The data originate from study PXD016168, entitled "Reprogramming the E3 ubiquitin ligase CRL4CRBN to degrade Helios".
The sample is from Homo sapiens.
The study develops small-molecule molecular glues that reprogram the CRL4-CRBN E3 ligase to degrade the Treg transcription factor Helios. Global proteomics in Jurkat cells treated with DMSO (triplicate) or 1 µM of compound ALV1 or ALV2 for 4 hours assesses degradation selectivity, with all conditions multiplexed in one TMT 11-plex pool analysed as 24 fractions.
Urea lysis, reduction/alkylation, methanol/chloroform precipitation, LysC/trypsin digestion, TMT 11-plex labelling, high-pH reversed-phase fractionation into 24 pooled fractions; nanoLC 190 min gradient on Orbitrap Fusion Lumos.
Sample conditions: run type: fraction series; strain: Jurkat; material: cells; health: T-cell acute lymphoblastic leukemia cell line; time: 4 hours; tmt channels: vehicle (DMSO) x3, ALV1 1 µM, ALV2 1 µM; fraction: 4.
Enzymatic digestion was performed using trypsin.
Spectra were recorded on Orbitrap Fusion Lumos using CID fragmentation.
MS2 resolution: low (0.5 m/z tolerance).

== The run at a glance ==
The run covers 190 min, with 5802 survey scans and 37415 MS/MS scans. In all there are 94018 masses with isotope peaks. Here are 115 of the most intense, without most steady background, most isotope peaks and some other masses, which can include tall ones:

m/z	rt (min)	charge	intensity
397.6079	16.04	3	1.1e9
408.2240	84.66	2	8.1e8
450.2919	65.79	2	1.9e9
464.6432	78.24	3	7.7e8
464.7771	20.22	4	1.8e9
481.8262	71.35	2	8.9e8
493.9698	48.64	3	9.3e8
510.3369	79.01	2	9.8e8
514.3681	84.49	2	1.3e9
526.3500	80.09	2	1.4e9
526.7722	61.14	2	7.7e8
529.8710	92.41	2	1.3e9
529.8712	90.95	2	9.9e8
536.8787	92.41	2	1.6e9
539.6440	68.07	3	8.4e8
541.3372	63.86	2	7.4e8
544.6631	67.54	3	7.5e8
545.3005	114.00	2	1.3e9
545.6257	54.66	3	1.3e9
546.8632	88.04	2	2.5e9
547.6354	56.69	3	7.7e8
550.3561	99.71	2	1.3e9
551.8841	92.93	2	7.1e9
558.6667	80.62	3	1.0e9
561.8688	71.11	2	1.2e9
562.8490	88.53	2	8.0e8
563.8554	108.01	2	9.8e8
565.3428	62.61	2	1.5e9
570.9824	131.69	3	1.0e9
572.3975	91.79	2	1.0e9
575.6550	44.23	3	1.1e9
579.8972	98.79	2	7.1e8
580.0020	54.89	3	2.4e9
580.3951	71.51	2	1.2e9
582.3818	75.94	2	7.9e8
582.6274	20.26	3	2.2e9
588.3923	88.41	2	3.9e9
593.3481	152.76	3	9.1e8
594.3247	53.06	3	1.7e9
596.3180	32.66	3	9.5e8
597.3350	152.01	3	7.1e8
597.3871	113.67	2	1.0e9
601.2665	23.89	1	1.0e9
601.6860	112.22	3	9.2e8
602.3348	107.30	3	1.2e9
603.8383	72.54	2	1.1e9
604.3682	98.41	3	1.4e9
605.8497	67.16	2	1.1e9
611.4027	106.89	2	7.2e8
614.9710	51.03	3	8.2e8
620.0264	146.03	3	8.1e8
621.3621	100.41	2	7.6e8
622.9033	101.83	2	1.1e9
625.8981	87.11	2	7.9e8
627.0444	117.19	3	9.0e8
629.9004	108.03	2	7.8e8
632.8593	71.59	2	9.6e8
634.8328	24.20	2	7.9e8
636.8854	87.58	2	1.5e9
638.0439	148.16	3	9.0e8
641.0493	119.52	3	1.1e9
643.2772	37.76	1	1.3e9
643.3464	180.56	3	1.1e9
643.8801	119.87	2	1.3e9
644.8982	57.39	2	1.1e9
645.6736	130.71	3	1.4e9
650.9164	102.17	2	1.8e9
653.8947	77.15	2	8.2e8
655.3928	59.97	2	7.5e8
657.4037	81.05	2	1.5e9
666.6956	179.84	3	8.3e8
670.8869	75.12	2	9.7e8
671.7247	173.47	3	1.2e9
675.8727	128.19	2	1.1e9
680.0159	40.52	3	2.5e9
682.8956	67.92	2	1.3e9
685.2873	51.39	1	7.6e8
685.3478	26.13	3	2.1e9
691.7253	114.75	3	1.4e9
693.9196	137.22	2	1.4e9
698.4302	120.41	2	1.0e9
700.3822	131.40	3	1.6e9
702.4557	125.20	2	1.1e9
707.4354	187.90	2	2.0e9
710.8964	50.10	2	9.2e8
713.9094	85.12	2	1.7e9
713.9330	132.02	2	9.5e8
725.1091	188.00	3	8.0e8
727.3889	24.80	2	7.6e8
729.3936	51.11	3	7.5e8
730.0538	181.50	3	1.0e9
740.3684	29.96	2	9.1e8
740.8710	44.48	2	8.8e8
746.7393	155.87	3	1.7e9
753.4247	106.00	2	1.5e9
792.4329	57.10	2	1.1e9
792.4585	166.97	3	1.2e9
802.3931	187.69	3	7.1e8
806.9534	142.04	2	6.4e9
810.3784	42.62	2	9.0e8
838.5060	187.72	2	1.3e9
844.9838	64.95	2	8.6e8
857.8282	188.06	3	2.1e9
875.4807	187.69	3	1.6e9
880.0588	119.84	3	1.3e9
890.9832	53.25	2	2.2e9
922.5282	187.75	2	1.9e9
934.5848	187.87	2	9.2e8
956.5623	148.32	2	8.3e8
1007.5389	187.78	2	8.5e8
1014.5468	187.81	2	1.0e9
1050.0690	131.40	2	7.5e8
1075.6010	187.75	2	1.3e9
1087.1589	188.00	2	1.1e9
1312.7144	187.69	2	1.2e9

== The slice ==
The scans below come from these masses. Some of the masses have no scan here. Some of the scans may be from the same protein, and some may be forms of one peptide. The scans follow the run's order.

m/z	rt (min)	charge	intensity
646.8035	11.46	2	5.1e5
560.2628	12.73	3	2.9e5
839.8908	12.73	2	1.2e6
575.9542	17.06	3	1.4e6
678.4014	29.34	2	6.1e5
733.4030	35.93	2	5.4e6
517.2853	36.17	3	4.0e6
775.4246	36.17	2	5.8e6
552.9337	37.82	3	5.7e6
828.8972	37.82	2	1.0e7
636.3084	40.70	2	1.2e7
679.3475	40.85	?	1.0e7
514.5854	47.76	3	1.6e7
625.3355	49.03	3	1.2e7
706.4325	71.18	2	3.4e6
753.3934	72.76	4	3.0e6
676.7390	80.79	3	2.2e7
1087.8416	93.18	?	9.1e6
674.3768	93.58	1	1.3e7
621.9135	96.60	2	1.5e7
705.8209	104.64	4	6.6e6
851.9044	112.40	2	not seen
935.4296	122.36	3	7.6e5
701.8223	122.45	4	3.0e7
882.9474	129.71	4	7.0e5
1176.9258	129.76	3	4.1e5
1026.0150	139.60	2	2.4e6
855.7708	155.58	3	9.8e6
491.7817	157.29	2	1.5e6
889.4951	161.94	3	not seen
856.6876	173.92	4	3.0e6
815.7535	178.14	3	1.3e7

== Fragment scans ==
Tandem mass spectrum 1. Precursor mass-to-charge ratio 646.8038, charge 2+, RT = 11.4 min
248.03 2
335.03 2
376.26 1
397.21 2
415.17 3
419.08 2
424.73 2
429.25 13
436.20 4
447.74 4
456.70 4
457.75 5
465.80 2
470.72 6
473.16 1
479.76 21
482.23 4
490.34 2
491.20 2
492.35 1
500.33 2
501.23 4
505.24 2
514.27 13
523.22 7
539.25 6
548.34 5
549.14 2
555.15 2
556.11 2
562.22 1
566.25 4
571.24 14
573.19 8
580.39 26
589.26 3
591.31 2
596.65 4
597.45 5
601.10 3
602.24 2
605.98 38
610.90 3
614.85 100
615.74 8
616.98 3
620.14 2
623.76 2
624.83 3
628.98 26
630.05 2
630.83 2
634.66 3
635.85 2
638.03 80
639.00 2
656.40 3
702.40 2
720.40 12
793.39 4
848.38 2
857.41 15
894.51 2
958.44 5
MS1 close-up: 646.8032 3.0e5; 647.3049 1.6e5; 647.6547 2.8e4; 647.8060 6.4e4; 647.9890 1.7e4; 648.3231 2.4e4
Proposed sequence: [TMT6plex]-M[Oxidation]ITEHTSND (confidence 99%)
Protein: Nucleolysin TIAR (TIAL1, Q01085)
Ion assignments:
m/z 248.03: y2
m/z 335.03: y3
m/z 436.20: y4
m/z 573.19: y5
m/z 720.40: b4
m/z 857.41: b5
m/z 429.25: b5^2+
m/z 958.44: b6
m/z 479.76: b6^2+
m/z 580.39: b8^2+
m/z 555.15: y5-H2O
m/z 514.27: b7-H2O^2+
m/z 571.24: b8-H2O^2+
m/z 638.03: parent-H2O^2+

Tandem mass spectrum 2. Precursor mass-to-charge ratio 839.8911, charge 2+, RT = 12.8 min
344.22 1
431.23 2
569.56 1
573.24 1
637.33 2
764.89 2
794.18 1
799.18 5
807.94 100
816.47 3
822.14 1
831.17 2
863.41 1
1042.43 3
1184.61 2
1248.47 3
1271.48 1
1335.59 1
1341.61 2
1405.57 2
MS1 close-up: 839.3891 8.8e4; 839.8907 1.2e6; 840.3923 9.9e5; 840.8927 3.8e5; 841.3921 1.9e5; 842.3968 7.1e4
Proposed sequence: [TMT6plex]-NSPQC[Carbamidomethyl]PESM[Oxidation]EVR (confidence 90%)
Protein: Lipopolysaccharide-responsive and beige-like anchor protein (LRBA, P50851)
Ion assignments:
m/z 637.33: y5
m/z 344.22: b1
m/z 431.23: b2
m/z 816.47: b5
m/z 1042.43: b7
m/z 1405.57: b10
m/z 799.18: b5-NH3

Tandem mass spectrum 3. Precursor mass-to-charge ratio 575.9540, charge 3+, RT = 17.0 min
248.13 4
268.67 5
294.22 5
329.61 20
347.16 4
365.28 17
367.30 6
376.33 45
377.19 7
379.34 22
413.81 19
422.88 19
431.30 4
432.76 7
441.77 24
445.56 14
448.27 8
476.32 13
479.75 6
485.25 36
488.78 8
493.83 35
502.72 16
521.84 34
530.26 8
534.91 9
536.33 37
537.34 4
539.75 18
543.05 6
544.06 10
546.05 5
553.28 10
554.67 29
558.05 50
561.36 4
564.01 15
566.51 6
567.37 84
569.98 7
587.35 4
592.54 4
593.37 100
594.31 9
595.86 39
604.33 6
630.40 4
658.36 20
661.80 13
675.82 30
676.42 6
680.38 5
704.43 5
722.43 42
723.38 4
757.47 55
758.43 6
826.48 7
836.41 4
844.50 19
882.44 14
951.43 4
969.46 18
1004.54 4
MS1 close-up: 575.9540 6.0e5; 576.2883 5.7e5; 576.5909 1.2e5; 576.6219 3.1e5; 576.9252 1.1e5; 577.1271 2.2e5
Proposed sequence: [TMT6plex]-HYGAVSC[Carbamidomethyl]EGC[Carbamidomethyl]K[TMT6plex] (confidence 99%)
Protein: Nuclear receptor subfamily 2 group C member 2 (NR2C2, P49116)
Ion assignments:
m/z 376.33: y1
m/z 536.33: y2
m/z 268.67: y2^2+
m/z 593.37: y3
m/z 722.43: y4
m/z 882.44: y5
m/z 441.77: y5^2+
m/z 969.46: y6
m/z 485.25: y6^2+
m/z 534.91: y7^2+
m/z 680.38: y10^2+
m/z 367.30: b1
m/z 530.26: b2
m/z 587.35: b3
m/z 294.22: b3^2+
m/z 658.36: b4
m/z 757.47: b5
m/z 379.34: b5^2+
m/z 844.50: b6
m/z 422.88: b6^2+
m/z 1004.54: b7
m/z 502.72: b7^2+
m/z 567.37: b8^2+
m/z 595.86: b9^2+
m/z 675.82: b10^2+
m/z 704.43: y4-H2O
m/z 432.76: y5-H2O^2+
m/z 951.43: y6-H2O
m/z 476.32: y6-H2O^2+
m/z 826.48: b6-H2O
m/z 413.81: b6-H2O^2+
m/z 493.83: b7-H2O^2+
m/z 630.40: a4
m/z 377.19: y1 M+1
m/z 537.34: y2 M+1
m/z 594.31: y3 M+1
m/z 723.38: y4 M+1
m/z 758.43: b5 M+1

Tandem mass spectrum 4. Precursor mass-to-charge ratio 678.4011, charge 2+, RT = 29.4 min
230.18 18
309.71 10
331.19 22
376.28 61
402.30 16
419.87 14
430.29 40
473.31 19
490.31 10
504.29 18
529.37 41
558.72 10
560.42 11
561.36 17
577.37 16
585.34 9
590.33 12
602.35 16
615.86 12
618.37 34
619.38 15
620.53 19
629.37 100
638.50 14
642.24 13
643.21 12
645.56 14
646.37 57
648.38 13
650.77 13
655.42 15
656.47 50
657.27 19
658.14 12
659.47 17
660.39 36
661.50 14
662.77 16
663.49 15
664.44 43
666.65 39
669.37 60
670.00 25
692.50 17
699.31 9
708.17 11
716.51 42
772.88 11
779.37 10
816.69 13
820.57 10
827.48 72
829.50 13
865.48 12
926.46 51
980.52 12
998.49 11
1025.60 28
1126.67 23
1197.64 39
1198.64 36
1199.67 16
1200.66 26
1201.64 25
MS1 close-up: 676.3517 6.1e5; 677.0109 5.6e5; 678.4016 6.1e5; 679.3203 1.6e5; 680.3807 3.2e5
Proposed sequence: [TMT6plex]-TVVYSSNK[TMT6plex] (confidence 99%)
Protein: WD repeat-containing protein 82 (WDR82, Q6UXN9)
Ion assignments:
m/z 376.28: y1
m/z 490.31: y2
m/z 577.37: y3
m/z 664.44: y4
m/z 827.48: y5
m/z 926.46: y6
m/z 1025.60: y7
m/z 331.19: b1
m/z 430.29: b2
m/z 529.37: b3
m/z 692.50: b4
m/z 779.37: b5
m/z 980.52: b7
m/z 473.31: y2-NH3
m/z 402.30: a2
m/z 669.37: parent-H2O^2+

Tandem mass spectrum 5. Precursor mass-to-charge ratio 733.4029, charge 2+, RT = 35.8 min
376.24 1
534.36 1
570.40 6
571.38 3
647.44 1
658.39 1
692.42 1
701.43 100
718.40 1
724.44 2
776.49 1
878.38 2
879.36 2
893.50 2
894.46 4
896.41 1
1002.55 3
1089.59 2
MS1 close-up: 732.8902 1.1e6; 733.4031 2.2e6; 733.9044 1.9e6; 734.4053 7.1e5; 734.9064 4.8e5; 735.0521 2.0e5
Proposed sequence: [TMT6plex]-M[Oxidation]SPEELASK[TMT6plex] (confidence 90%)
Protein: PHD finger protein 3 (PHF3, Q92576)
Ion assignments:
m/z 376.24: y1
m/z 534.36: y3
m/z 1002.55: y7
m/z 1089.59: y8
m/z 724.44: parent-H2O^2+

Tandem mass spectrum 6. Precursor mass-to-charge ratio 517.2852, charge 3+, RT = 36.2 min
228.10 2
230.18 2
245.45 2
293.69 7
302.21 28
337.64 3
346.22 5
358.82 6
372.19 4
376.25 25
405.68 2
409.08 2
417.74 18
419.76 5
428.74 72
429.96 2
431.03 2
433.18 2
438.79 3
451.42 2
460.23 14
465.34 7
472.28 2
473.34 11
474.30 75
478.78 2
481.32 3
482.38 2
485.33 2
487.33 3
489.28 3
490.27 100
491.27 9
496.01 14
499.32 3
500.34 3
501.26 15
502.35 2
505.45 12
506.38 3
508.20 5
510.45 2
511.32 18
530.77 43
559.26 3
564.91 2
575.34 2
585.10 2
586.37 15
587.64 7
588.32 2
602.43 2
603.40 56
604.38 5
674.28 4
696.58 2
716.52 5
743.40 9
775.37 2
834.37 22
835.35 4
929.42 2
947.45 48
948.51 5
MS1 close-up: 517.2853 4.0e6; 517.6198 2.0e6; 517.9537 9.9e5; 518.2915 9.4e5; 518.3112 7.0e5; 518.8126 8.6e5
Proposed sequence: [TMT6plex]-SNQDC[Carbamidomethyl]IINK[TMT6plex] (confidence 99%)
Protein: Nuclear receptor subfamily 2 group C member 2 (NR2C2, P49116)
Ion assignments:
m/z 376.25: y1
m/z 490.27: y2
m/z 603.40: y3
m/z 302.21: y3^2+
m/z 716.52: y4
m/z 358.82: y4^2+
m/z 438.79: y5^2+
m/z 559.26: b3
m/z 674.28: b4
m/z 337.64: b4^2+
m/z 834.37: b5
m/z 417.74: b5^2+
m/z 947.45: b6
m/z 474.30: b6^2+
m/z 530.77: b7^2+
m/z 472.28: y2-H2O
m/z 473.34: y2-NH3
m/z 586.37: y3-NH3
m/z 929.42: b6-H2O
m/z 511.32: parent-H2O^3+
m/z 491.27: y2 M+1
m/z 604.38: y3 M+1
m/z 835.35: b5 M+1
m/z 948.51: b6 M+1

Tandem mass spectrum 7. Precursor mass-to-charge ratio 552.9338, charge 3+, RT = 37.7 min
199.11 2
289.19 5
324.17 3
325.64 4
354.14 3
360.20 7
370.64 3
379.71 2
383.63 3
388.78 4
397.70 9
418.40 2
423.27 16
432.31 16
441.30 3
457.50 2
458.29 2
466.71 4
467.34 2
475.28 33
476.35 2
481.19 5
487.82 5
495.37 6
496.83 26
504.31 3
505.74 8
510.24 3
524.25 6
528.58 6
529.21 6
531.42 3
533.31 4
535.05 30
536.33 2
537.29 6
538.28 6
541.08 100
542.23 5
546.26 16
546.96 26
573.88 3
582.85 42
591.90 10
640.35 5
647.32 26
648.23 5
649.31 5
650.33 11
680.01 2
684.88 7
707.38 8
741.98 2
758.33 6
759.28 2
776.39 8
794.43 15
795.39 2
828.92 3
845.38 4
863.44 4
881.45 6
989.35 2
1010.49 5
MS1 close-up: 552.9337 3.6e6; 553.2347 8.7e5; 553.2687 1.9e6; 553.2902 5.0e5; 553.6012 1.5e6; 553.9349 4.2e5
Proposed sequence: [TMT6plex]-C[Carbamidomethyl]FLGSSETADANR (confidence 99%)
Protein: Lipopolysaccharide-responsive and beige-like anchor protein (LRBA, P50851) (or a close relative)
Ion assignments:
m/z 289.19: y2
m/z 360.20: y3
m/z 475.28: y4
m/z 546.26: y5
m/z 647.32: y6
m/z 324.17: y6^2+
m/z 388.78: y7^2+
m/z 504.31: y10^2+
m/z 537.29: b2
m/z 650.33: b3
m/z 707.38: b4
m/z 794.43: b5
m/z 397.70: b5^2+
m/z 881.45: b6
m/z 441.30: b6^2+
m/z 1010.49: b7
m/z 505.74: b7^2+
m/z 591.90: b9^2+
m/z 649.31: b10^2+
m/z 684.88: b11^2+
m/z 741.98: b12^2+
m/z 529.21: y5-NH3
m/z 758.33: y7-H2O
m/z 845.38: y8-H2O
m/z 423.27: y8-H2O^2+
m/z 496.83: b7-H2O^2+
m/z 582.85: b9-H2O^2+
m/z 432.31: y8^2+ or b6-H2O^2+
m/z 546.96: parent-H2O^3+
m/z 476.35: y4 M+1
m/z 648.23: y6 M+1
m/z 759.28: y7-H2O M+1
m/z 795.39: b5 M+1

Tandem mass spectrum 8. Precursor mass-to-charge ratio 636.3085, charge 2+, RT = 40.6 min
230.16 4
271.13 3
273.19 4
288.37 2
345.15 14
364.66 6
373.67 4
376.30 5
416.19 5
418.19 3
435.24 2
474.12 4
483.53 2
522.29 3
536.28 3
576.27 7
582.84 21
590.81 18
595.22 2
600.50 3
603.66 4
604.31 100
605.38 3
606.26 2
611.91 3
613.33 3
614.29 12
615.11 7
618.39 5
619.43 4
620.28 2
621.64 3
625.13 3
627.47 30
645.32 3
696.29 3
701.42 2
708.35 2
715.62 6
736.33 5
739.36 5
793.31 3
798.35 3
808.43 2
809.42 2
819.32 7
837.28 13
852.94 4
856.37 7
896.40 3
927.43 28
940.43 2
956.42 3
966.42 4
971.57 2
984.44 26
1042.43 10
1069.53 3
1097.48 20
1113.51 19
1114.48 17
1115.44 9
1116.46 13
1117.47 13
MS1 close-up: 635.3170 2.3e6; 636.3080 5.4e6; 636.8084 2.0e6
Proposed sequence: [TMT6plex]-DAC[Carbamidomethyl]C[Carbamidomethyl]TFLR (confidence 99%)
Protein: Kelch-like protein 18 (KLHL18, O94889)
Ion assignments:
m/z 435.24: y3
m/z 536.28: y4
m/z 696.29: y5
m/z 856.37: y6
m/z 927.43: y7
m/z 345.15: b1
m/z 416.19: b2
m/z 576.27: b3
m/z 736.33: b4
m/z 837.28: b5
m/z 984.44: b6
m/z 1097.48: b7
m/z 271.13: y2-NH3
m/z 418.19: y3-NH3
m/z 819.32: b5-H2O
m/z 966.42: b6-H2O
m/z 956.42: a6
m/z 1069.53: a7
m/z 627.47: parent-H2O^2+

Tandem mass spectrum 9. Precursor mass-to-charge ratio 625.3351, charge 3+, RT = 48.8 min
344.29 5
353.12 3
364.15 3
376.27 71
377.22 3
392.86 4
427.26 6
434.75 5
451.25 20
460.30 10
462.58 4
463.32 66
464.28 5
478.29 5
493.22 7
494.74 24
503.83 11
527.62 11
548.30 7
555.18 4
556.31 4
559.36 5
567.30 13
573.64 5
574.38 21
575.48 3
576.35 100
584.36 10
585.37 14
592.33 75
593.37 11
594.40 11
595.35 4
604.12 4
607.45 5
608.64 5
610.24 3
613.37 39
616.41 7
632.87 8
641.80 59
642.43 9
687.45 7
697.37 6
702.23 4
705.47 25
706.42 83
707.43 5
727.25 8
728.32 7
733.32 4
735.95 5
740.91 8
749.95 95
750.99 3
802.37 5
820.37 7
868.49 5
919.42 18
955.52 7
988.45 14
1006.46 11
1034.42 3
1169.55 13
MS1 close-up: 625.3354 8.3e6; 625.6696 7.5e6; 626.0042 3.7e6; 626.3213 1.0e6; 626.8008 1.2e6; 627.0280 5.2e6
Proposed sequence: [TMT6plex]-NSQSSSVSYLESK[TMT6plex] (confidence 99%)
Protein: PHD finger protein 3 (PHF3, Q92576)
Ion assignments:
m/z 376.27: y1
m/z 463.32: y2
m/z 592.33: y3
m/z 705.47: y4
m/z 868.49: y5
m/z 434.75: y5^2+
m/z 955.52: y6
m/z 478.29: y6^2+
m/z 527.62: y7^2+
m/z 344.29: b1
m/z 559.36: b3
m/z 733.32: b5
m/z 820.37: b6
m/z 919.42: b7
m/z 460.30: b7^2+
m/z 1006.46: b8
m/z 503.83: b8^2+
m/z 1169.55: b9
m/z 585.37: b9^2+
m/z 641.80: b10^2+
m/z 706.42: b11^2+
m/z 749.95: b12^2+
m/z 574.38: y3-H2O
m/z 687.45: y4-H2O
m/z 802.37: b6-H2O
m/z 451.25: b7-H2O^2+
m/z 988.45: b8-H2O
m/z 494.74: b8-H2O^2+
m/z 576.35: b9-H2O^2+
m/z 697.37: b11-H2O^2+
m/z 377.22: y1 M+1
m/z 464.28: y2 M+1
m/z 575.48: y3-H2O M+1
m/z 593.37: y3 M+1

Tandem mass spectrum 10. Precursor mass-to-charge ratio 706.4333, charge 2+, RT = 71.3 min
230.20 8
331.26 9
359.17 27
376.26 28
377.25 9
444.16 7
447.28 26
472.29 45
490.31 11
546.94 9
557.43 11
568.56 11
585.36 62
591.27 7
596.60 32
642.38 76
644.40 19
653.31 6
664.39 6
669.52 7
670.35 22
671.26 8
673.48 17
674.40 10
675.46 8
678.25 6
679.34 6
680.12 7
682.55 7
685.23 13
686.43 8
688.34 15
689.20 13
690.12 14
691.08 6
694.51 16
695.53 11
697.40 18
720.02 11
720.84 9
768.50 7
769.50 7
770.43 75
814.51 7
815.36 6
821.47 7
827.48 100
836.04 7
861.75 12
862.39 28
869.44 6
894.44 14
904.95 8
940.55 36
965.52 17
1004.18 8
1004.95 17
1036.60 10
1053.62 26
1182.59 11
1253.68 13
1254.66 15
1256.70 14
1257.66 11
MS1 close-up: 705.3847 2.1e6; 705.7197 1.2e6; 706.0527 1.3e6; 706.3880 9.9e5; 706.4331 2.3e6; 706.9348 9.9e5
Proposed sequence: [TMT6plex]-ELLGPPEAK[TMT6plex] (confidence 99%)
Protein: Kinesin-like protein KIF22 (KIF22, Q14807)
Ion assignments:
m/z 376.26: y1
m/z 447.28: y2
m/z 673.48: y4
m/z 770.43: y5
m/z 827.48: y6
m/z 940.55: y7
m/z 1053.62: y8
m/z 359.17: b1
m/z 472.29: b2
m/z 585.36: b3
m/z 642.38: b4
m/z 965.52: b7
m/z 1036.60: b8
m/z 331.26: a1
m/z 444.16: a2
m/z 557.43: a3
m/z 697.40: parent-H2O^2+
m/z 377.25: y1 M+1
m/z 674.40: y4 M+1

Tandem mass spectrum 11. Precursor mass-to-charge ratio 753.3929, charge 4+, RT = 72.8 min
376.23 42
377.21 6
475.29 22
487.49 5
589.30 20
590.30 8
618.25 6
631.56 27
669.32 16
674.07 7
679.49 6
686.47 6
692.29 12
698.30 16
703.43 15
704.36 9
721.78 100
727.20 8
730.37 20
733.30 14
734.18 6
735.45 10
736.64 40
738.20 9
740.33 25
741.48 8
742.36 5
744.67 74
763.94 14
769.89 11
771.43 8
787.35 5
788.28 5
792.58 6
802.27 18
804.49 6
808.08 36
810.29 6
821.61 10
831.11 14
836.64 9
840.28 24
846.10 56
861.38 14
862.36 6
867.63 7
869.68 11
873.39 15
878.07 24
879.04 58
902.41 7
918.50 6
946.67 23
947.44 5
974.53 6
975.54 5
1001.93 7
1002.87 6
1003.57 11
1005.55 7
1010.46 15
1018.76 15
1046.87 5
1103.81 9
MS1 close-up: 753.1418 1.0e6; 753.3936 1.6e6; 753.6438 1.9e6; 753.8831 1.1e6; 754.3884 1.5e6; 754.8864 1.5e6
Proposed sequence: [TMT6plex]-EQMDQISESNHLIHLSNTNNVK[TMT6plex] at M+1 (confidence 95%)
Protein: Exocyst complex component 1 (EXOC1, Q9NV70)
Ion assignments:
m/z 376.23: y1
m/z 475.29: y2
m/z 589.30: y3
m/z 703.43: y4
m/z 804.49: y5
m/z 918.50: y6
m/z 1005.55: y7
m/z 1018.76: y16^2+
m/z 618.25: b3
m/z 733.30: b4
m/z 861.38: b5
m/z 974.53: b6
m/z 821.61: b12^2+
m/z 878.07: b13^2+
m/z 946.67: b14^2+
m/z 631.56: b14^3+
m/z 698.30: b16^3+
m/z 1103.81: b17^2+
m/z 769.89: b18^3+
m/z 808.08: b19^3+
m/z 846.10: b20^3+
m/z 879.04: b21^3+
m/z 377.21: y1 M+1
m/z 704.36: y4 M+1
m/z 734.18: b4 M+1
m/z 862.36: b5 M+1

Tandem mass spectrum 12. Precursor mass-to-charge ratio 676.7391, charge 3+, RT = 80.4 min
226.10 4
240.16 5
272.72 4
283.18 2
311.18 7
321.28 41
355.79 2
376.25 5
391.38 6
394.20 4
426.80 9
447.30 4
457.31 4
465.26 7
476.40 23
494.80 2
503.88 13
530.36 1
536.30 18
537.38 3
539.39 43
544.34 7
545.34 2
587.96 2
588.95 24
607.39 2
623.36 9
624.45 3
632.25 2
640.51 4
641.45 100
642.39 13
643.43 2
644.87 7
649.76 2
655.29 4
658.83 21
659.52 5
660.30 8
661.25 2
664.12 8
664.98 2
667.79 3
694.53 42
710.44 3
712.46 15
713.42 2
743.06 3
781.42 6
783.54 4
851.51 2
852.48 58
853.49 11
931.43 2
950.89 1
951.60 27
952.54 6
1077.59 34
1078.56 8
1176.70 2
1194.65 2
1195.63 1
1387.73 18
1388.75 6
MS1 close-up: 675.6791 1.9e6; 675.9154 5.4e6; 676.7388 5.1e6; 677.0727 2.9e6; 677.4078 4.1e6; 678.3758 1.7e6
Proposed sequence: [TMT6plex]-AGVPGVAAPGAPAAAPPAK[TMT6plex] (confidence 99%)
Protein: Serine/threonine-protein kinase PLK1 (PLK1, P53350)
Ion assignments:
m/z 376.25: y1
m/z 447.30: y2
m/z 544.34: y3
m/z 272.72: y3^2+
m/z 641.45: y4
m/z 321.28: y4^2+
m/z 712.46: y5
m/z 783.54: y6
m/z 951.60: y8
m/z 476.40: y8^2+
m/z 1176.70: y11
m/z 588.95: y11^2+
m/z 457.31: b3
m/z 710.44: b6
m/z 781.42: b7
m/z 852.48: b8
m/z 426.80: b8^2+
m/z 503.88: b10^2+
m/z 1077.59: b11
m/z 539.39: b11^2+
m/z 587.96: b12^2+
m/z 658.83: b14^2+
m/z 1387.73: b15
m/z 694.53: b15^2+
m/z 743.06: b16^2+
m/z 536.30: b4-H2O
m/z 494.80: b10-H2O^2+
m/z 623.36: b13^2+ or y4-H2O
m/z 537.38: b4-H2O M+1
m/z 545.34: y3 M+1
m/z 642.39: y4 M+1
m/z 713.42: y5 M+1
m/z 853.49: b8 M+1
m/z 952.54: y8 M+1
m/z 1078.56: b11 M+1
m/z 1388.75: b15 M+1

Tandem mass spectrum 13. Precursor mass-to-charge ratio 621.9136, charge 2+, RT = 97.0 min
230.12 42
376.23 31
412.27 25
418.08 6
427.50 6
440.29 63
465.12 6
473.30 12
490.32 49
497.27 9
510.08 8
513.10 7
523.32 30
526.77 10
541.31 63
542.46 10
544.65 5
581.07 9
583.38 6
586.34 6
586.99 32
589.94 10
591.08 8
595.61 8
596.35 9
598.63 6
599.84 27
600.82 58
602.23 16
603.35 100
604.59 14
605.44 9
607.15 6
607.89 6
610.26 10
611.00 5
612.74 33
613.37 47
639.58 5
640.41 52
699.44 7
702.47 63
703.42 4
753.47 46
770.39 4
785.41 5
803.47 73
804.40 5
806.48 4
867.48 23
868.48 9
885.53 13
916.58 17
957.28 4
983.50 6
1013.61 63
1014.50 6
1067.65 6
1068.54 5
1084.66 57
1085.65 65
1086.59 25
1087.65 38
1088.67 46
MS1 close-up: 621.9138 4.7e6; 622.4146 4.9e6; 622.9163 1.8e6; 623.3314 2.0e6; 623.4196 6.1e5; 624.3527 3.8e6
Proposed sequence: [TMT6plex]-PLTVLNK[TMT6plex] (confidence 99%)
Protein: Serine/threonine-protein kinase PLK1 (PLK1, P53350)
Ion assignments:
m/z 376.23: y1
m/z 490.32: y2
m/z 603.35: y3
m/z 702.47: y4
m/z 803.47: y5
m/z 916.58: y6
m/z 440.29: b2
m/z 541.31: b3
m/z 640.41: b4
m/z 753.47: b5
m/z 867.48: b6
m/z 473.30: y2-NH3
m/z 586.34: y3-NH3
m/z 785.41: y5-H2O
m/z 523.32: b3-H2O
m/z 412.27: a2
m/z 613.37: parent-H2O^2+
m/z 542.46: b3 M+1
m/z 703.42: y4 M+1
m/z 804.40: y5 M+1
m/z 868.48: b6 M+1

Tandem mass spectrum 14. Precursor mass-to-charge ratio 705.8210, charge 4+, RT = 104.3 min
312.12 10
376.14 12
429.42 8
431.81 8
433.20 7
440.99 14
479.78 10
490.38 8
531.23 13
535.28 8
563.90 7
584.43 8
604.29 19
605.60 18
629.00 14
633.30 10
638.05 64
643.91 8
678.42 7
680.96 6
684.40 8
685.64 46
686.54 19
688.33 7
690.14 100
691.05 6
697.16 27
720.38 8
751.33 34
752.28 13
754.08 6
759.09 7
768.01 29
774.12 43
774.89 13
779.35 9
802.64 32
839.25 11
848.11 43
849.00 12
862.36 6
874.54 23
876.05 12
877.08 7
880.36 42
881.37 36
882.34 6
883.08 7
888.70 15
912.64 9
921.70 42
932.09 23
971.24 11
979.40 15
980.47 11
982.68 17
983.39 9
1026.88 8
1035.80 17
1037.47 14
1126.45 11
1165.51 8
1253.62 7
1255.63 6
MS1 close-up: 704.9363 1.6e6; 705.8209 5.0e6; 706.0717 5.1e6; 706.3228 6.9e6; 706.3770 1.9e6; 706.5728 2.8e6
Compared with scan 1, this peptide measures about 1527.66 Da heavier. Recurring here: that scan's b4, b5^2+ and b6^2+.
Proposed sequence: [TMT6plex]-M[Oxidation]ITEHTSNDPYC[Carbamidomethyl]FVEFYEHR (confidence 99%)
Protein: Nucleolysin TIAR (TIAL1, Q01085)
Ion assignments:
m/z 312.12: y2
m/z 604.29: y4
m/z 751.33: y5
m/z 376.14: y5^2+
m/z 880.36: y6
m/z 979.40: y7
m/z 1126.45: y8
m/z 563.90: y8^2+
m/z 643.91: y9^2+
m/z 774.12: y11^2+
m/z 888.70: y13^2+
m/z 932.09: y14^2+
m/z 982.68: y15^2+
m/z 720.38: b4
m/z 429.42: b5^2+
m/z 479.78: b6^2+
m/z 638.05: b9^2+
m/z 768.01: b11^2+
m/z 848.11: b12^2+
m/z 921.70: b13^2+
m/z 971.24: b14^2+
m/z 1035.80: b15^2+
m/z 862.36: y6-H2O
m/z 490.38: y7^2+ or b2
m/z 1026.88: b15-NH3^2+ or b15-H2O^2+
m/z 752.28: y5 M+1
m/z 980.47: y7 M+1

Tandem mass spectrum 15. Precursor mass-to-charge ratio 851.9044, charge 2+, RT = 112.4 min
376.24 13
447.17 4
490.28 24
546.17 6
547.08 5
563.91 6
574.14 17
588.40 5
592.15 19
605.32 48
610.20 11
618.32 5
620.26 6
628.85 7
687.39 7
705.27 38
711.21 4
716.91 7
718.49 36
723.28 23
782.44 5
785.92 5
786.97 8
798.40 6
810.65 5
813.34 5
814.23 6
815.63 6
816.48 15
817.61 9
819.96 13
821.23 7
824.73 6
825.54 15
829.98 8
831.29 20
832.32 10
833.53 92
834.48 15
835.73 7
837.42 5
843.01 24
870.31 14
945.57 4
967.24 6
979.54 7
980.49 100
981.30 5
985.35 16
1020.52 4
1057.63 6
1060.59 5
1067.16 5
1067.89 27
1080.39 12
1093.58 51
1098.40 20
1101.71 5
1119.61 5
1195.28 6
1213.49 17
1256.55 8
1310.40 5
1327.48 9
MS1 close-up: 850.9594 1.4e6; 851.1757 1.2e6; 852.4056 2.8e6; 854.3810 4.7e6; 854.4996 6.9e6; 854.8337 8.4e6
Proposed sequence: EDDSYLFDLDNK[TMT6plex] (confidence 99%)
Protein: Histone-lysine N-methyltransferase EHMT2 (EHMT2, Q96KQ7)
Ion assignments:
m/z 376.24: y1
m/z 490.28: y2
m/z 605.32: y3
m/z 718.49: y4
m/z 833.53: y5
m/z 980.49: y6
m/z 1093.58: y7
m/z 1256.55: y8
m/z 628.85: y8^2+
m/z 447.17: b4
m/z 610.20: b5
m/z 723.28: b6
m/z 870.31: b7
m/z 985.35: b8
m/z 1098.40: b9
m/z 1213.49: b10
m/z 1327.48: b11
m/z 816.48: y5-NH3
m/z 592.15: b5-H2O
m/z 705.27: b6-H2O
m/z 1080.39: b9-H2O
m/z 1310.40: b11-NH3
m/z 843.01: parent-H2O^2+
m/z 817.61: y5-NH3 M+1
m/z 834.48: y5 M+1
m/z 981.30: y6 M+1

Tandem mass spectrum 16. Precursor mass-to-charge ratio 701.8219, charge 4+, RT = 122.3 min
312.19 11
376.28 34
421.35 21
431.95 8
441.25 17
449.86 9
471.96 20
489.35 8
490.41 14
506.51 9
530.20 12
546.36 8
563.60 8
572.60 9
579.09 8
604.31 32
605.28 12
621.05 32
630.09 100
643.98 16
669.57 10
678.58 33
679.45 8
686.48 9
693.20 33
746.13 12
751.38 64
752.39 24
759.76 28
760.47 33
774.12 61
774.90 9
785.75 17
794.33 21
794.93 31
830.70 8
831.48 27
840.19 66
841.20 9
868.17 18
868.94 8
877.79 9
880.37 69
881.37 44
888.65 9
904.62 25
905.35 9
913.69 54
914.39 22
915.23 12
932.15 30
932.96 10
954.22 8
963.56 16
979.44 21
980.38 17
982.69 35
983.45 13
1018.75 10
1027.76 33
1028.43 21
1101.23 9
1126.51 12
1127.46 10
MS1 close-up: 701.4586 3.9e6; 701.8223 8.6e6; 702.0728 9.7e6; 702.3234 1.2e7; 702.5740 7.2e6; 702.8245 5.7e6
Relative to scan 14, this peptide measures about 16.00 Da lighter. Shared peaks include that scan's y6, y7, y8, y9^2+, y11^2+, y13^2+, y14^2+ and y15^2+. Shifted by that mass, divided by the ion's charge: that scan's b5^2+ to 421.35, b6^2+ to 471.96, b9^2+ to 630.09, b11^2+ to 759.76, b12^2+ to 840.19.
Proposed sequence: [TMT6plex]-MITEHTSNDPYC[Carbamidomethyl]FVEFYEHR (confidence 99%)
Protein: Nucleolysin TIAR (TIAL1, Q01085)
Ion assignments:
m/z 312.19: y2
m/z 441.25: y3
m/z 604.31: y4
m/z 751.38: y5
m/z 376.28: y5^2+
m/z 880.37: y6
m/z 979.44: y7
m/z 490.41: y7^2+
m/z 1126.51: y8
m/z 643.98: y9^2+
m/z 774.12: y11^2+
m/z 888.65: y13^2+
m/z 932.15: y14^2+
m/z 982.69: y15^2+
m/z 421.35: b5^2+
m/z 471.96: b6^2+
m/z 572.60: b8^2+
m/z 630.09: b9^2+
m/z 678.58: b10^2+
m/z 759.76: b11^2+
m/z 840.19: b12^2+
m/z 913.69: b13^2+
m/z 1027.76: b15^2+
m/z 1101.23: b16^2+
m/z 904.62: b13-H2O^2+
m/z 954.22: b14-H2O^2+
m/z 605.28: y4 M+1
m/z 752.39: y5 M+1
m/z 881.37: y6 M+1
m/z 980.38: y7 M+1
m/z 1127.46: y8 M+1

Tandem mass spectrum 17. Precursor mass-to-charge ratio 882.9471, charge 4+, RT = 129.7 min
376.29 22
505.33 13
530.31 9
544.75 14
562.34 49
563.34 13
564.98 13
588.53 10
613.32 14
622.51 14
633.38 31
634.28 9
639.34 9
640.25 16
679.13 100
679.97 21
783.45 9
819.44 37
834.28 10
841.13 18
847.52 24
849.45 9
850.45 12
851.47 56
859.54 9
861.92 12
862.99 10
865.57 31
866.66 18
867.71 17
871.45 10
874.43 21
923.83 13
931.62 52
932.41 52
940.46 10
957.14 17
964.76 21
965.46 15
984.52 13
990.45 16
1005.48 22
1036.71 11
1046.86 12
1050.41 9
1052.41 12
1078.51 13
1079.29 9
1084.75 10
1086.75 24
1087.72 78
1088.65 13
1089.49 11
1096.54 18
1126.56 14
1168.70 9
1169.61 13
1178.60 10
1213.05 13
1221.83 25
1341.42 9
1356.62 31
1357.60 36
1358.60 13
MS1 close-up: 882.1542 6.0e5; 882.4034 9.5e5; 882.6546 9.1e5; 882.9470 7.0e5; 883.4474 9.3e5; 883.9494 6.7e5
Proposed sequence: [TMT6plex]-VEGSPTEEANLPTELQDNSLSPAASEAGEK[TMT6plex] (confidence 90%)
Protein: Lipopolysaccharide-responsive and beige-like anchor protein (LRBA, P50851)
Ion assignments:
m/z 376.29: y1
m/z 505.33: y2
m/z 562.34: y3
m/z 633.38: y4
m/z 849.45: y6
m/z 588.53: y10^2+
m/z 923.83: y16^2+
m/z 1356.62: b11
m/z 679.13: b11^2+
m/z 1168.70: b20-H2O^2+
m/z 563.34: y3 M+1
m/z 634.28: y4 M+1

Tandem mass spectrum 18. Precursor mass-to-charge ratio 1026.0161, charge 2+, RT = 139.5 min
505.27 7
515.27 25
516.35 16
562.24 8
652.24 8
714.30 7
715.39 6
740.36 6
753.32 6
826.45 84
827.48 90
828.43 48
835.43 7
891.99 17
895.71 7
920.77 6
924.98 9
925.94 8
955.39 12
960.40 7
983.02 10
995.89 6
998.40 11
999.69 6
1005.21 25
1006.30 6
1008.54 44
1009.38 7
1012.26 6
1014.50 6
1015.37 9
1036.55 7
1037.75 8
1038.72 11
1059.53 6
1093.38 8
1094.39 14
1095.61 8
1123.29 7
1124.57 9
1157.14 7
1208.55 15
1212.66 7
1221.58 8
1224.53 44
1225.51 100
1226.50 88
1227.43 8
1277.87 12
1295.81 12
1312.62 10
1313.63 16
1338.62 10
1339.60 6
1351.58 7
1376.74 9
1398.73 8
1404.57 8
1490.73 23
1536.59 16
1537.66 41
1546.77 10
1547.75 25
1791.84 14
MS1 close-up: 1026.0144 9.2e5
Proposed sequence: [TMT6plex]-SPTPTLPLSTSSFDEQ[Deamidated]N (confidence 30%); or [TMT6plex]-SPTPTLPLSTSSFDEQN[Deamidated] (confidence 15%)
Protein: Proline-rich protein 11 (PRR11, Q96HE9), if the peptide is right
Ion assignments, taking the likeliest candidate:
m/z 740.36: y6
m/z 827.48: y7
m/z 1015.37: y9
m/z 1225.51: y11
m/z 1338.62: y12
m/z 1536.59: y14
m/z 515.27: b3
m/z 826.45: b6
m/z 1036.55: b8
m/z 1224.53: b10
m/z 1398.73: b12
m/z 998.40: y9-NH3
m/z 1208.55: y11-NH3
m/z 828.43: y7 M+1
m/z 1226.50: y11 M+1
m/z 1339.60: y12 M+1

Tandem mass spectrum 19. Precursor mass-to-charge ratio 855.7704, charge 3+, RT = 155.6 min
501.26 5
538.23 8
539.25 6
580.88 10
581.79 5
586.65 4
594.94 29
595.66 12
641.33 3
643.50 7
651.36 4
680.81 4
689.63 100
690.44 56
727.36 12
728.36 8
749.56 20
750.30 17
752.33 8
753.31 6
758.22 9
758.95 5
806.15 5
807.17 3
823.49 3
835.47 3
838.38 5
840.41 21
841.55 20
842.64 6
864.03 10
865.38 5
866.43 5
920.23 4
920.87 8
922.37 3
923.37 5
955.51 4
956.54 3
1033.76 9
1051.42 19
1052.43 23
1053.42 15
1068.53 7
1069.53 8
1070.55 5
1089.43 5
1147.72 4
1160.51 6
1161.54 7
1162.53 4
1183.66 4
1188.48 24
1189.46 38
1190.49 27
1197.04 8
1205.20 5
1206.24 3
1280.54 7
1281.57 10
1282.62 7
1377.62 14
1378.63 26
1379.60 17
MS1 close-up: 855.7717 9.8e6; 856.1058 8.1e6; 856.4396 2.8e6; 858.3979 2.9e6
Proposed sequence: [TMT6plex]-C[Carbamidomethyl]FSQLGEHPPDLDLPENLVR (confidence 99%)
Protein: Phosphoribosylformylglycinamidine synthase (PFAS, O15067)
Ion assignments:
m/z 501.26: y4
m/z 727.36: y6
m/z 840.41: y7
m/z 955.51: y8
m/z 1068.53: y9
m/z 1183.66: y10
m/z 1280.54: y11
m/z 1377.62: y12
m/z 689.63: y12^2+
m/z 758.22: y13^2+
m/z 752.33: b4
m/z 865.38: b5
m/z 922.37: b6
m/z 1051.42: b7
m/z 1188.48: b8
m/z 594.94: b8^2+
m/z 823.49: y7-NH3
m/z 1160.51: a8
m/z 749.56: b11^2+ or y13-NH3^2+
m/z 728.36: y6 M+1

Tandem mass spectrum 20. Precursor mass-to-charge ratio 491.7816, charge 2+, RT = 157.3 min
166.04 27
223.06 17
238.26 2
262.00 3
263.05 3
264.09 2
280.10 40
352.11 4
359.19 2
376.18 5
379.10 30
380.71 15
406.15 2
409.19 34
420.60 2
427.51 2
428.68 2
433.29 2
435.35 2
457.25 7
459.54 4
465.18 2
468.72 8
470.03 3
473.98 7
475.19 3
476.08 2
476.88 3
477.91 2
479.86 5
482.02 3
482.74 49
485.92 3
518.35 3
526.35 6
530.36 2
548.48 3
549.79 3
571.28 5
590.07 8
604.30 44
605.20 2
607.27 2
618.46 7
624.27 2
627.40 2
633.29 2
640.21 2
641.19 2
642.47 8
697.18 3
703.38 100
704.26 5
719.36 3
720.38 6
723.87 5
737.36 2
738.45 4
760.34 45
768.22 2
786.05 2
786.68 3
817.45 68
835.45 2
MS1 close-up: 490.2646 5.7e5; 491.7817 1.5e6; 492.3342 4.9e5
Proposed sequence: [TMT6plex]-GVAFVGGF (confidence 99%)
Protein: Phosphoribosylformylglycinamidine synthase (PFAS, O15067)
Ion assignments:
m/z 166.04: y1
m/z 223.06: y2
m/z 280.10: y3
m/z 379.10: y4
m/z 526.35: y5
m/z 457.25: b3
m/z 604.30: b4
m/z 703.38: b5
m/z 760.34: b6
m/z 817.45: b7
m/z 482.74: parent-H2O^2+
m/z 605.20: b4 M+1
m/z 704.26: b5 M+1

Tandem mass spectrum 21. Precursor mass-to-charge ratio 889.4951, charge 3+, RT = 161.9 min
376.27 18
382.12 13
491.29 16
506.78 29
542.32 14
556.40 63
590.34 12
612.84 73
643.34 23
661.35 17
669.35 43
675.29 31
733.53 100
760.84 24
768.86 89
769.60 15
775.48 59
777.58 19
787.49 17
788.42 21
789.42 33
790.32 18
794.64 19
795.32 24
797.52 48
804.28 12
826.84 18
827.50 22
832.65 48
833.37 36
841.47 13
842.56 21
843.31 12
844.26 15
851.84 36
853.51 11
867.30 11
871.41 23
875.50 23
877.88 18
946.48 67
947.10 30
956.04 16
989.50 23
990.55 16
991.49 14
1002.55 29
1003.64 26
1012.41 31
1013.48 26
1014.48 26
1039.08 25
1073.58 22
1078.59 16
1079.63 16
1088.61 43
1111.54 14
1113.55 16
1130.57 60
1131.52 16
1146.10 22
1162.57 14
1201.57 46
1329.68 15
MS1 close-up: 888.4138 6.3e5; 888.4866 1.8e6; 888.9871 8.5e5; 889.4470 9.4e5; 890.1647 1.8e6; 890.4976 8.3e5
Proposed sequence: [TMT6plex]-GSVEIC[Carbamidomethyl]HVLLQAGANINAVDK[TMT6plex] (confidence 99%)
Protein: Histone-lysine N-methyltransferase EHMT2 (EHMT2, Q96KQ7)
Ion assignments:
m/z 376.27: y1
m/z 491.29: y2
m/z 590.34: y3
m/z 661.35: y4
m/z 775.48: y5
m/z 1002.55: y7
m/z 1073.58: y8
m/z 1130.57: y9
m/z 1201.57: y10
m/z 1329.68: y11
m/z 875.50: b6
m/z 1012.41: b7
m/z 506.78: b7^2+
m/z 1111.54: b8
m/z 556.40: b8^2+
m/z 612.84: b9^2+
m/z 669.35: b10^2+
m/z 733.53: b11^2+
m/z 768.86: b12^2+
m/z 797.52: b13^2+
m/z 832.65: b14^2+
m/z 946.48: b16^2+
m/z 1039.08: b18^2+
m/z 1088.61: b19^2+
m/z 1146.10: b20^2+
m/z 643.34: y4-H2O
m/z 871.41: y6-NH3
m/z 1113.55: y9-NH3
m/z 1079.63: b19-H2O^2+
m/z 1131.52: y9 M+1

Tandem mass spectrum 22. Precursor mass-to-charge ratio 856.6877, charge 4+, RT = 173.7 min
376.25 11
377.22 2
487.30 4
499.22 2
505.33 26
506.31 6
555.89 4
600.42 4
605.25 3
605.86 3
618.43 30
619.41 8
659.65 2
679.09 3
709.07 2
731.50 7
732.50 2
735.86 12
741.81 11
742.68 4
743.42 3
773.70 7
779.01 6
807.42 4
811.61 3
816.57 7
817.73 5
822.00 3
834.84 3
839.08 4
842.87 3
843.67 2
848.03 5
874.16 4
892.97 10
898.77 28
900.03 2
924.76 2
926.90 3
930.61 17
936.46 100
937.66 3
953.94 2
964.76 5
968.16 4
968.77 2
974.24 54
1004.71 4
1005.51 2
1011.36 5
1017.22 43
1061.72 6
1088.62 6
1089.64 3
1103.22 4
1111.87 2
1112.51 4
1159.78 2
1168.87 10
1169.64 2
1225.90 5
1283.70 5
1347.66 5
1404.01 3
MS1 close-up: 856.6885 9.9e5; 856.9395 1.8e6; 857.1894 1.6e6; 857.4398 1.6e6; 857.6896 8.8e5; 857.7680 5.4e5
Proposed sequence: [TMT6plex]-HMFTNHIVFQFDC[Carbamidomethyl]TNTLNDQLLEK[TMT6plex] (confidence 99%)
Protein: Coatomer subunit gamma-2 (COPG2, Q9UBF2)
Ion assignments:
m/z 376.25: y1
m/z 505.33: y2
m/z 618.43: y3
m/z 731.50: y4
m/z 1088.62: y7
m/z 499.22: b6^2+
m/z 555.89: b7^2+
m/z 953.94: b13^2+
m/z 741.81: b16^3+
m/z 1168.87: b17^2+
m/z 898.77: b20^3+
m/z 936.46: b21^3+
m/z 974.24: b22^3+
m/z 1017.22: b23^3+
m/z 487.30: y2-H2O
m/z 600.42: y3-H2O
m/z 735.86: b16-H2O^3+
m/z 930.61: b21-NH3^3+ or b21-H2O^3+
m/z 377.22: y1 M+1
m/z 506.31: y2 M+1
m/z 619.41: y3 M+1
m/z 732.50: y4 M+1
m/z 1089.64: y7 M+1

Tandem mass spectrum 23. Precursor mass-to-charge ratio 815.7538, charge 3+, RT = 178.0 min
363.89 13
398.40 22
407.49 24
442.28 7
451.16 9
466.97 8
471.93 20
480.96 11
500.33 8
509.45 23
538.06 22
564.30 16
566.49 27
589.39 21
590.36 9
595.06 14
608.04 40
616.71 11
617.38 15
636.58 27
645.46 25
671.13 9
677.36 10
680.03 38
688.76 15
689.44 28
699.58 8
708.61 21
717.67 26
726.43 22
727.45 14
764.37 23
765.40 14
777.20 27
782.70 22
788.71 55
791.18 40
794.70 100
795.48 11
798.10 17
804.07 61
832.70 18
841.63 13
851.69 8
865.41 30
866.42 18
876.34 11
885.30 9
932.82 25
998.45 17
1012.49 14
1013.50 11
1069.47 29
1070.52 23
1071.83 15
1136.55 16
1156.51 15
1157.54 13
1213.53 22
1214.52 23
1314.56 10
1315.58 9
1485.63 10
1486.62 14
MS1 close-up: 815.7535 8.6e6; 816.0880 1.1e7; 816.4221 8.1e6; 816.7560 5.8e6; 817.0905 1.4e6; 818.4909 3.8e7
Proposed sequence: not identified

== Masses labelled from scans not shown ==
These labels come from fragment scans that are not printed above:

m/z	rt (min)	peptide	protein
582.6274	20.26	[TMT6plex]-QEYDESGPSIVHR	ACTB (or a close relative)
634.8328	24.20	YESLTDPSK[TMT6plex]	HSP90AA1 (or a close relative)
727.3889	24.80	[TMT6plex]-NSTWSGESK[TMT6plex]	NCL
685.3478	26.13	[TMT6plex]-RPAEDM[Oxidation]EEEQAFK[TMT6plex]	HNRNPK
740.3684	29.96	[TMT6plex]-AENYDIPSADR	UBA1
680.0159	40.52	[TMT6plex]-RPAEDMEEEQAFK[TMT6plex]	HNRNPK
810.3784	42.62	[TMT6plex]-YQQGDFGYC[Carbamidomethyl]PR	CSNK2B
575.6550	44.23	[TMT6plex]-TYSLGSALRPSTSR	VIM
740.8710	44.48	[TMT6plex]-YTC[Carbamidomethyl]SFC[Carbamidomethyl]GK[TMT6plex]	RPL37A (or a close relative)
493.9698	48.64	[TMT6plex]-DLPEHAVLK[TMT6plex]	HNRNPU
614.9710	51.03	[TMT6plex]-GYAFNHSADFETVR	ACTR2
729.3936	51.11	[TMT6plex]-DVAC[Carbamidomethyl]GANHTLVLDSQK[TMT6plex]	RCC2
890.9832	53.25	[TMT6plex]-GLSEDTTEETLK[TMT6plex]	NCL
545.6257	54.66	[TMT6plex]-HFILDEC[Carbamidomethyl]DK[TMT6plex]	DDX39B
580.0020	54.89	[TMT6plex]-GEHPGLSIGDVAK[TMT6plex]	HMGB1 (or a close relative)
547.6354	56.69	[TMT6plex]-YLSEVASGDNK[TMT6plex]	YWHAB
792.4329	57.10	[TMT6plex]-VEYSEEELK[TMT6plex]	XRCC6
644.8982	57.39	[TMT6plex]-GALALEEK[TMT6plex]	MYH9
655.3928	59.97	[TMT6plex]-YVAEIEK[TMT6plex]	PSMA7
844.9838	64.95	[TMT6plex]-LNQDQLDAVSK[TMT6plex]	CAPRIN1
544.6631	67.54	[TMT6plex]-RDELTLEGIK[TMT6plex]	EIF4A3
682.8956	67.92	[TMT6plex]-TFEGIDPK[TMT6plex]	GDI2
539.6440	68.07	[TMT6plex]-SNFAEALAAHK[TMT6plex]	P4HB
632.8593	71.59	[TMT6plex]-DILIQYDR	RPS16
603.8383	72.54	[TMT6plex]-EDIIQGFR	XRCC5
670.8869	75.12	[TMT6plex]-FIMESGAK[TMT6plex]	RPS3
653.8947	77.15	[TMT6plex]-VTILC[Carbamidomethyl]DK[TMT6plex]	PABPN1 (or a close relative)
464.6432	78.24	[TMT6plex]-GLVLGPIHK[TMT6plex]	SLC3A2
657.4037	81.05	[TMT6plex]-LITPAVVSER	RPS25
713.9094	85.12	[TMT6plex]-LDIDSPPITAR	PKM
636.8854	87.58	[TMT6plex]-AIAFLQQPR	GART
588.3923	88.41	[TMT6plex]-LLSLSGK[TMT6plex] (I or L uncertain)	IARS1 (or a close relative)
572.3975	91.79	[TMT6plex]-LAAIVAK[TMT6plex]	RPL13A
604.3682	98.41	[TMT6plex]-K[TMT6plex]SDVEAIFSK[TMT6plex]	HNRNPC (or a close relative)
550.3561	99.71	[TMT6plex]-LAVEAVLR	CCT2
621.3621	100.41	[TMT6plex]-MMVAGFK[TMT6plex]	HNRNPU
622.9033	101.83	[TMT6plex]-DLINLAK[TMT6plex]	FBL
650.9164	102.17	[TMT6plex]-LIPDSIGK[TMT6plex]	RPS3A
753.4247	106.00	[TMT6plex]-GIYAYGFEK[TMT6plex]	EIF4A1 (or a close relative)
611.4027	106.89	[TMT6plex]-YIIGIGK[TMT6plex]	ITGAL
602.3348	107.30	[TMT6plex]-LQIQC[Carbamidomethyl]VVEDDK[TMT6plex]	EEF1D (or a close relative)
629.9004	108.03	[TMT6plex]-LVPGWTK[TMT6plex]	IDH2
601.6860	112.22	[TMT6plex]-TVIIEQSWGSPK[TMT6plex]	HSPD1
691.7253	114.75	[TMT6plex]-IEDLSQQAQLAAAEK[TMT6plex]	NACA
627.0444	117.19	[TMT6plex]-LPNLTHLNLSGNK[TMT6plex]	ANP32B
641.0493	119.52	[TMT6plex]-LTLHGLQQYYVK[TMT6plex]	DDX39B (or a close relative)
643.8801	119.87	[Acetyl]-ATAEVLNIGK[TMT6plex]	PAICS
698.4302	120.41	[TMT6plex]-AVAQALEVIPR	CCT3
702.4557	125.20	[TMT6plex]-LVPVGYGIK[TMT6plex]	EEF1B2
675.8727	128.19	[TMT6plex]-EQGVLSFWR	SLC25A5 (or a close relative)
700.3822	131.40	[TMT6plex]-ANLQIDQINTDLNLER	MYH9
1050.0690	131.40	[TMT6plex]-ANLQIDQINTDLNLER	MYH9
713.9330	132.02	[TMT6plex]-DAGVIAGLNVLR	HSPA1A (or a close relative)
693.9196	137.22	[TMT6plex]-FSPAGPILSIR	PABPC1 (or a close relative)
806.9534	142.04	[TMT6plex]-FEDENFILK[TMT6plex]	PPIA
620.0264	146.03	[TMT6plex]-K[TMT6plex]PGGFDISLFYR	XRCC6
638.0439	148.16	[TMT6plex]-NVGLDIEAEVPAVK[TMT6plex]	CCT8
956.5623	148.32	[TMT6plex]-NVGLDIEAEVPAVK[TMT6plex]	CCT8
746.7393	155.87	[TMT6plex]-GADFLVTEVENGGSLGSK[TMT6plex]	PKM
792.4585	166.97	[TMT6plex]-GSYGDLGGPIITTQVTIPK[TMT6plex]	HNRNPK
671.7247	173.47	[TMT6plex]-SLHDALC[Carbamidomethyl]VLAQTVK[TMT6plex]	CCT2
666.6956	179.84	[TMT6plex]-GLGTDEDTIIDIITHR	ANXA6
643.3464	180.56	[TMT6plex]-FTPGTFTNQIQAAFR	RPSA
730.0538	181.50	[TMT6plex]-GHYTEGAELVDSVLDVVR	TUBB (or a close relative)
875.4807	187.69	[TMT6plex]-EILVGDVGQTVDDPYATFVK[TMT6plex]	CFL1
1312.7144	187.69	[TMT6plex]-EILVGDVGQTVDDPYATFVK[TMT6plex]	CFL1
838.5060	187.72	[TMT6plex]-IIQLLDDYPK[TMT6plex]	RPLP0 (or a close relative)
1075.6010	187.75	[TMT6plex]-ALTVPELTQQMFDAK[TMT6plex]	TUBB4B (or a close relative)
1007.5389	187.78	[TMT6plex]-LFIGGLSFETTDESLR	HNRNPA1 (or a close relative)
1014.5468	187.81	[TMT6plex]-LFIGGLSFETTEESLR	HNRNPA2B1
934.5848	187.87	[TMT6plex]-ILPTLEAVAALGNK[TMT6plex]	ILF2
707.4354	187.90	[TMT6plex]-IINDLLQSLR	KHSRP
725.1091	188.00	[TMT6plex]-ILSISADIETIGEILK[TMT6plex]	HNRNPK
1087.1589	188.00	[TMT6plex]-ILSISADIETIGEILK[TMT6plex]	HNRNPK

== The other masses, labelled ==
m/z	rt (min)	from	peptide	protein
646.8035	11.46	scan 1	[TMT6plex]-M[Oxidation]ITEHTSND	TIAL1
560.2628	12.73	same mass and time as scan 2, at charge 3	[TMT6plex]-NSPQC[Carbamidomethyl]PESM[Oxidation]EVR	LRBA
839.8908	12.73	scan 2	[TMT6plex]-NSPQC[Carbamidomethyl]PESM[Oxidation]EVR	LRBA
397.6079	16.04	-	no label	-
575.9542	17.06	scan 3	[TMT6plex]-HYGAVSC[Carbamidomethyl]EGC[Carbamidomethyl]K[TMT6plex]	NR2C2
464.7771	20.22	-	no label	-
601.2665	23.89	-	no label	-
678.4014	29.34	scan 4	[TMT6plex]-TVVYSSNK[TMT6plex]	WDR82
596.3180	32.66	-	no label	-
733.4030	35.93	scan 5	[TMT6plex]-M[Oxidation]SPEELASK[TMT6plex]	PHF3
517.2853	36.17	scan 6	[TMT6plex]-SNQDC[Carbamidomethyl]IINK[TMT6plex]	NR2C2
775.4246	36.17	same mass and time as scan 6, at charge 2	[TMT6plex]-SNQDC[Carbamidomethyl]IINK[TMT6plex]	NR2C2
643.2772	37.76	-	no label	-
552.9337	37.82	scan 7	[TMT6plex]-C[Carbamidomethyl]FLGSSETADANR	LRBA (or a close relative)
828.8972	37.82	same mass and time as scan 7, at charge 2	[TMT6plex]-C[Carbamidomethyl]FLGSSETADANR	LRBA (or a close relative)
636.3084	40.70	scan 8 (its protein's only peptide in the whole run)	[TMT6plex]-DAC[Carbamidomethyl]C[Carbamidomethyl]TFLR	KLHL18 (rests on one peptide)
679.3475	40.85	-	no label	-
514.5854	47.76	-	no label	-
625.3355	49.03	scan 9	[TMT6plex]-NSQSSSVSYLESK[TMT6plex]	PHF3
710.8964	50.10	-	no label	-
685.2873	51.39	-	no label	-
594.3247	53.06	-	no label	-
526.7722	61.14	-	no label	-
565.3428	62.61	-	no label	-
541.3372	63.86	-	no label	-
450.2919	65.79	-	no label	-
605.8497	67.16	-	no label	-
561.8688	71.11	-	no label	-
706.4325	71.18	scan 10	[TMT6plex]-ELLGPPEAK[TMT6plex]	KIF22
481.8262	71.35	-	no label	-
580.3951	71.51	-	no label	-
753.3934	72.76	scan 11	[TMT6plex]-EQMDQISESNHLIHLSNTNNVK[TMT6plex] at M+1	EXOC1
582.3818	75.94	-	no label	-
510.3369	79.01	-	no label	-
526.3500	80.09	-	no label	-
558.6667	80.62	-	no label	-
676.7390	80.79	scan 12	[TMT6plex]-AGVPGVAAPGAPAAAPPAK[TMT6plex]	PLK1
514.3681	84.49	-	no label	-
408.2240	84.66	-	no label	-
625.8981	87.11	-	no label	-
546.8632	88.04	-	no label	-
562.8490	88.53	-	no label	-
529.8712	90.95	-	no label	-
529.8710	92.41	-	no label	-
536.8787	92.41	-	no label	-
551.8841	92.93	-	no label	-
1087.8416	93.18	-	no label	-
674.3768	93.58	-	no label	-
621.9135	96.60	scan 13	[TMT6plex]-PLTVLNK[TMT6plex]	PLK1
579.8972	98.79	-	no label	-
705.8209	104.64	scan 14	[TMT6plex]-M[Oxidation]ITEHTSNDPYC[Carbamidomethyl]FVEFYEHR	TIAL1
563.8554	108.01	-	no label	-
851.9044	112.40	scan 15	EDDSYLFDLDNK[TMT6plex]	EHMT2
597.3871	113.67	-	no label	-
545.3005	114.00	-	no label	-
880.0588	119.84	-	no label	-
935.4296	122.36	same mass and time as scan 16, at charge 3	[TMT6plex]-MITEHTSNDPYC[Carbamidomethyl]FVEFYEHR	TIAL1
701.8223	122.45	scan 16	[TMT6plex]-MITEHTSNDPYC[Carbamidomethyl]FVEFYEHR	TIAL1
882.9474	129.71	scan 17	[TMT6plex]-VEGSPTEEANLPTELQDNSLSPAASEAGEK[TMT6plex]	LRBA
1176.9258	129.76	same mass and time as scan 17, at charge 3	[TMT6plex]-VEGSPTEEANLPTELQDNSLSPAASEAGEK[TMT6plex]	LRBA
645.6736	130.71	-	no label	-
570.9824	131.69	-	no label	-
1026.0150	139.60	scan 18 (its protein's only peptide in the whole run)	[TMT6plex]-SPTPTLPLSTSSFDEQ[Deamidated]N (only a guess)	PRR11, if the peptide is right (rests on one peptide)
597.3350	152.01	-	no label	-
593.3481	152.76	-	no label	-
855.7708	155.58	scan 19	[TMT6plex]-C[Carbamidomethyl]FSQLGEHPPDLDLPENLVR	PFAS
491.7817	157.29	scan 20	[TMT6plex]-GVAFVGGF	PFAS
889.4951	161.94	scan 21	[TMT6plex]-GSVEIC[Carbamidomethyl]HVLLQAGANINAVDK[TMT6plex]	EHMT2
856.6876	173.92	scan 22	[TMT6plex]-HMFTNHIVFQFDC[Carbamidomethyl]TNTLNDQLLEK[TMT6plex]	COPG2
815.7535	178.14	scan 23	no label	-
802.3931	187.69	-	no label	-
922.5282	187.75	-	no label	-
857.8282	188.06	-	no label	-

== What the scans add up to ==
- Scans 1, 14 and 16: 2 peptides of Nucleolysin TIAR (TIAL1, Q01085). These scans cover residues 40-59 of its 375 residues.
- Scans 2, 7 and 17: 3 peptides of Lipopolysaccharide-responsive and beige-like anchor protein (LRBA, P50851). These scans cover residues 343-355, 828-839 and 1115-1144 of its 2863 residues. 1 of the peptides could also come from a close relative.
- Scans 3 and 6: 2 peptides of Nuclear receptor subfamily 2 group C member 2 (NR2C2, P49116). These scans cover residues 128-138 and 155-163 of its 596 residues.
- Scans 5 and 9: 2 peptides of PHD finger protein 3 (PHF3, Q92576). These scans cover residues 472-484 and 1013-1021 of its 2039 residues.
- Scans 12 and 13: 2 peptides of Serine/threonine-protein kinase PLK1 (PLK1, P53350). These scans cover residues 20-38 and 339-345 of its 603 residues.
- Scans 15 and 21: 2 peptides of Histone-lysine N-methyltransferase EHMT2 (EHMT2, Q96KQ7). These scans cover residues 696-716 and 1081-1092 of its 1210 residues.
- Scans 19 and 20: 2 peptides of Phosphoribosylformylglycinamidine synthase (PFAS, O15067). These scans cover residues 871-890 and 1110-1117 of its 1338 residues.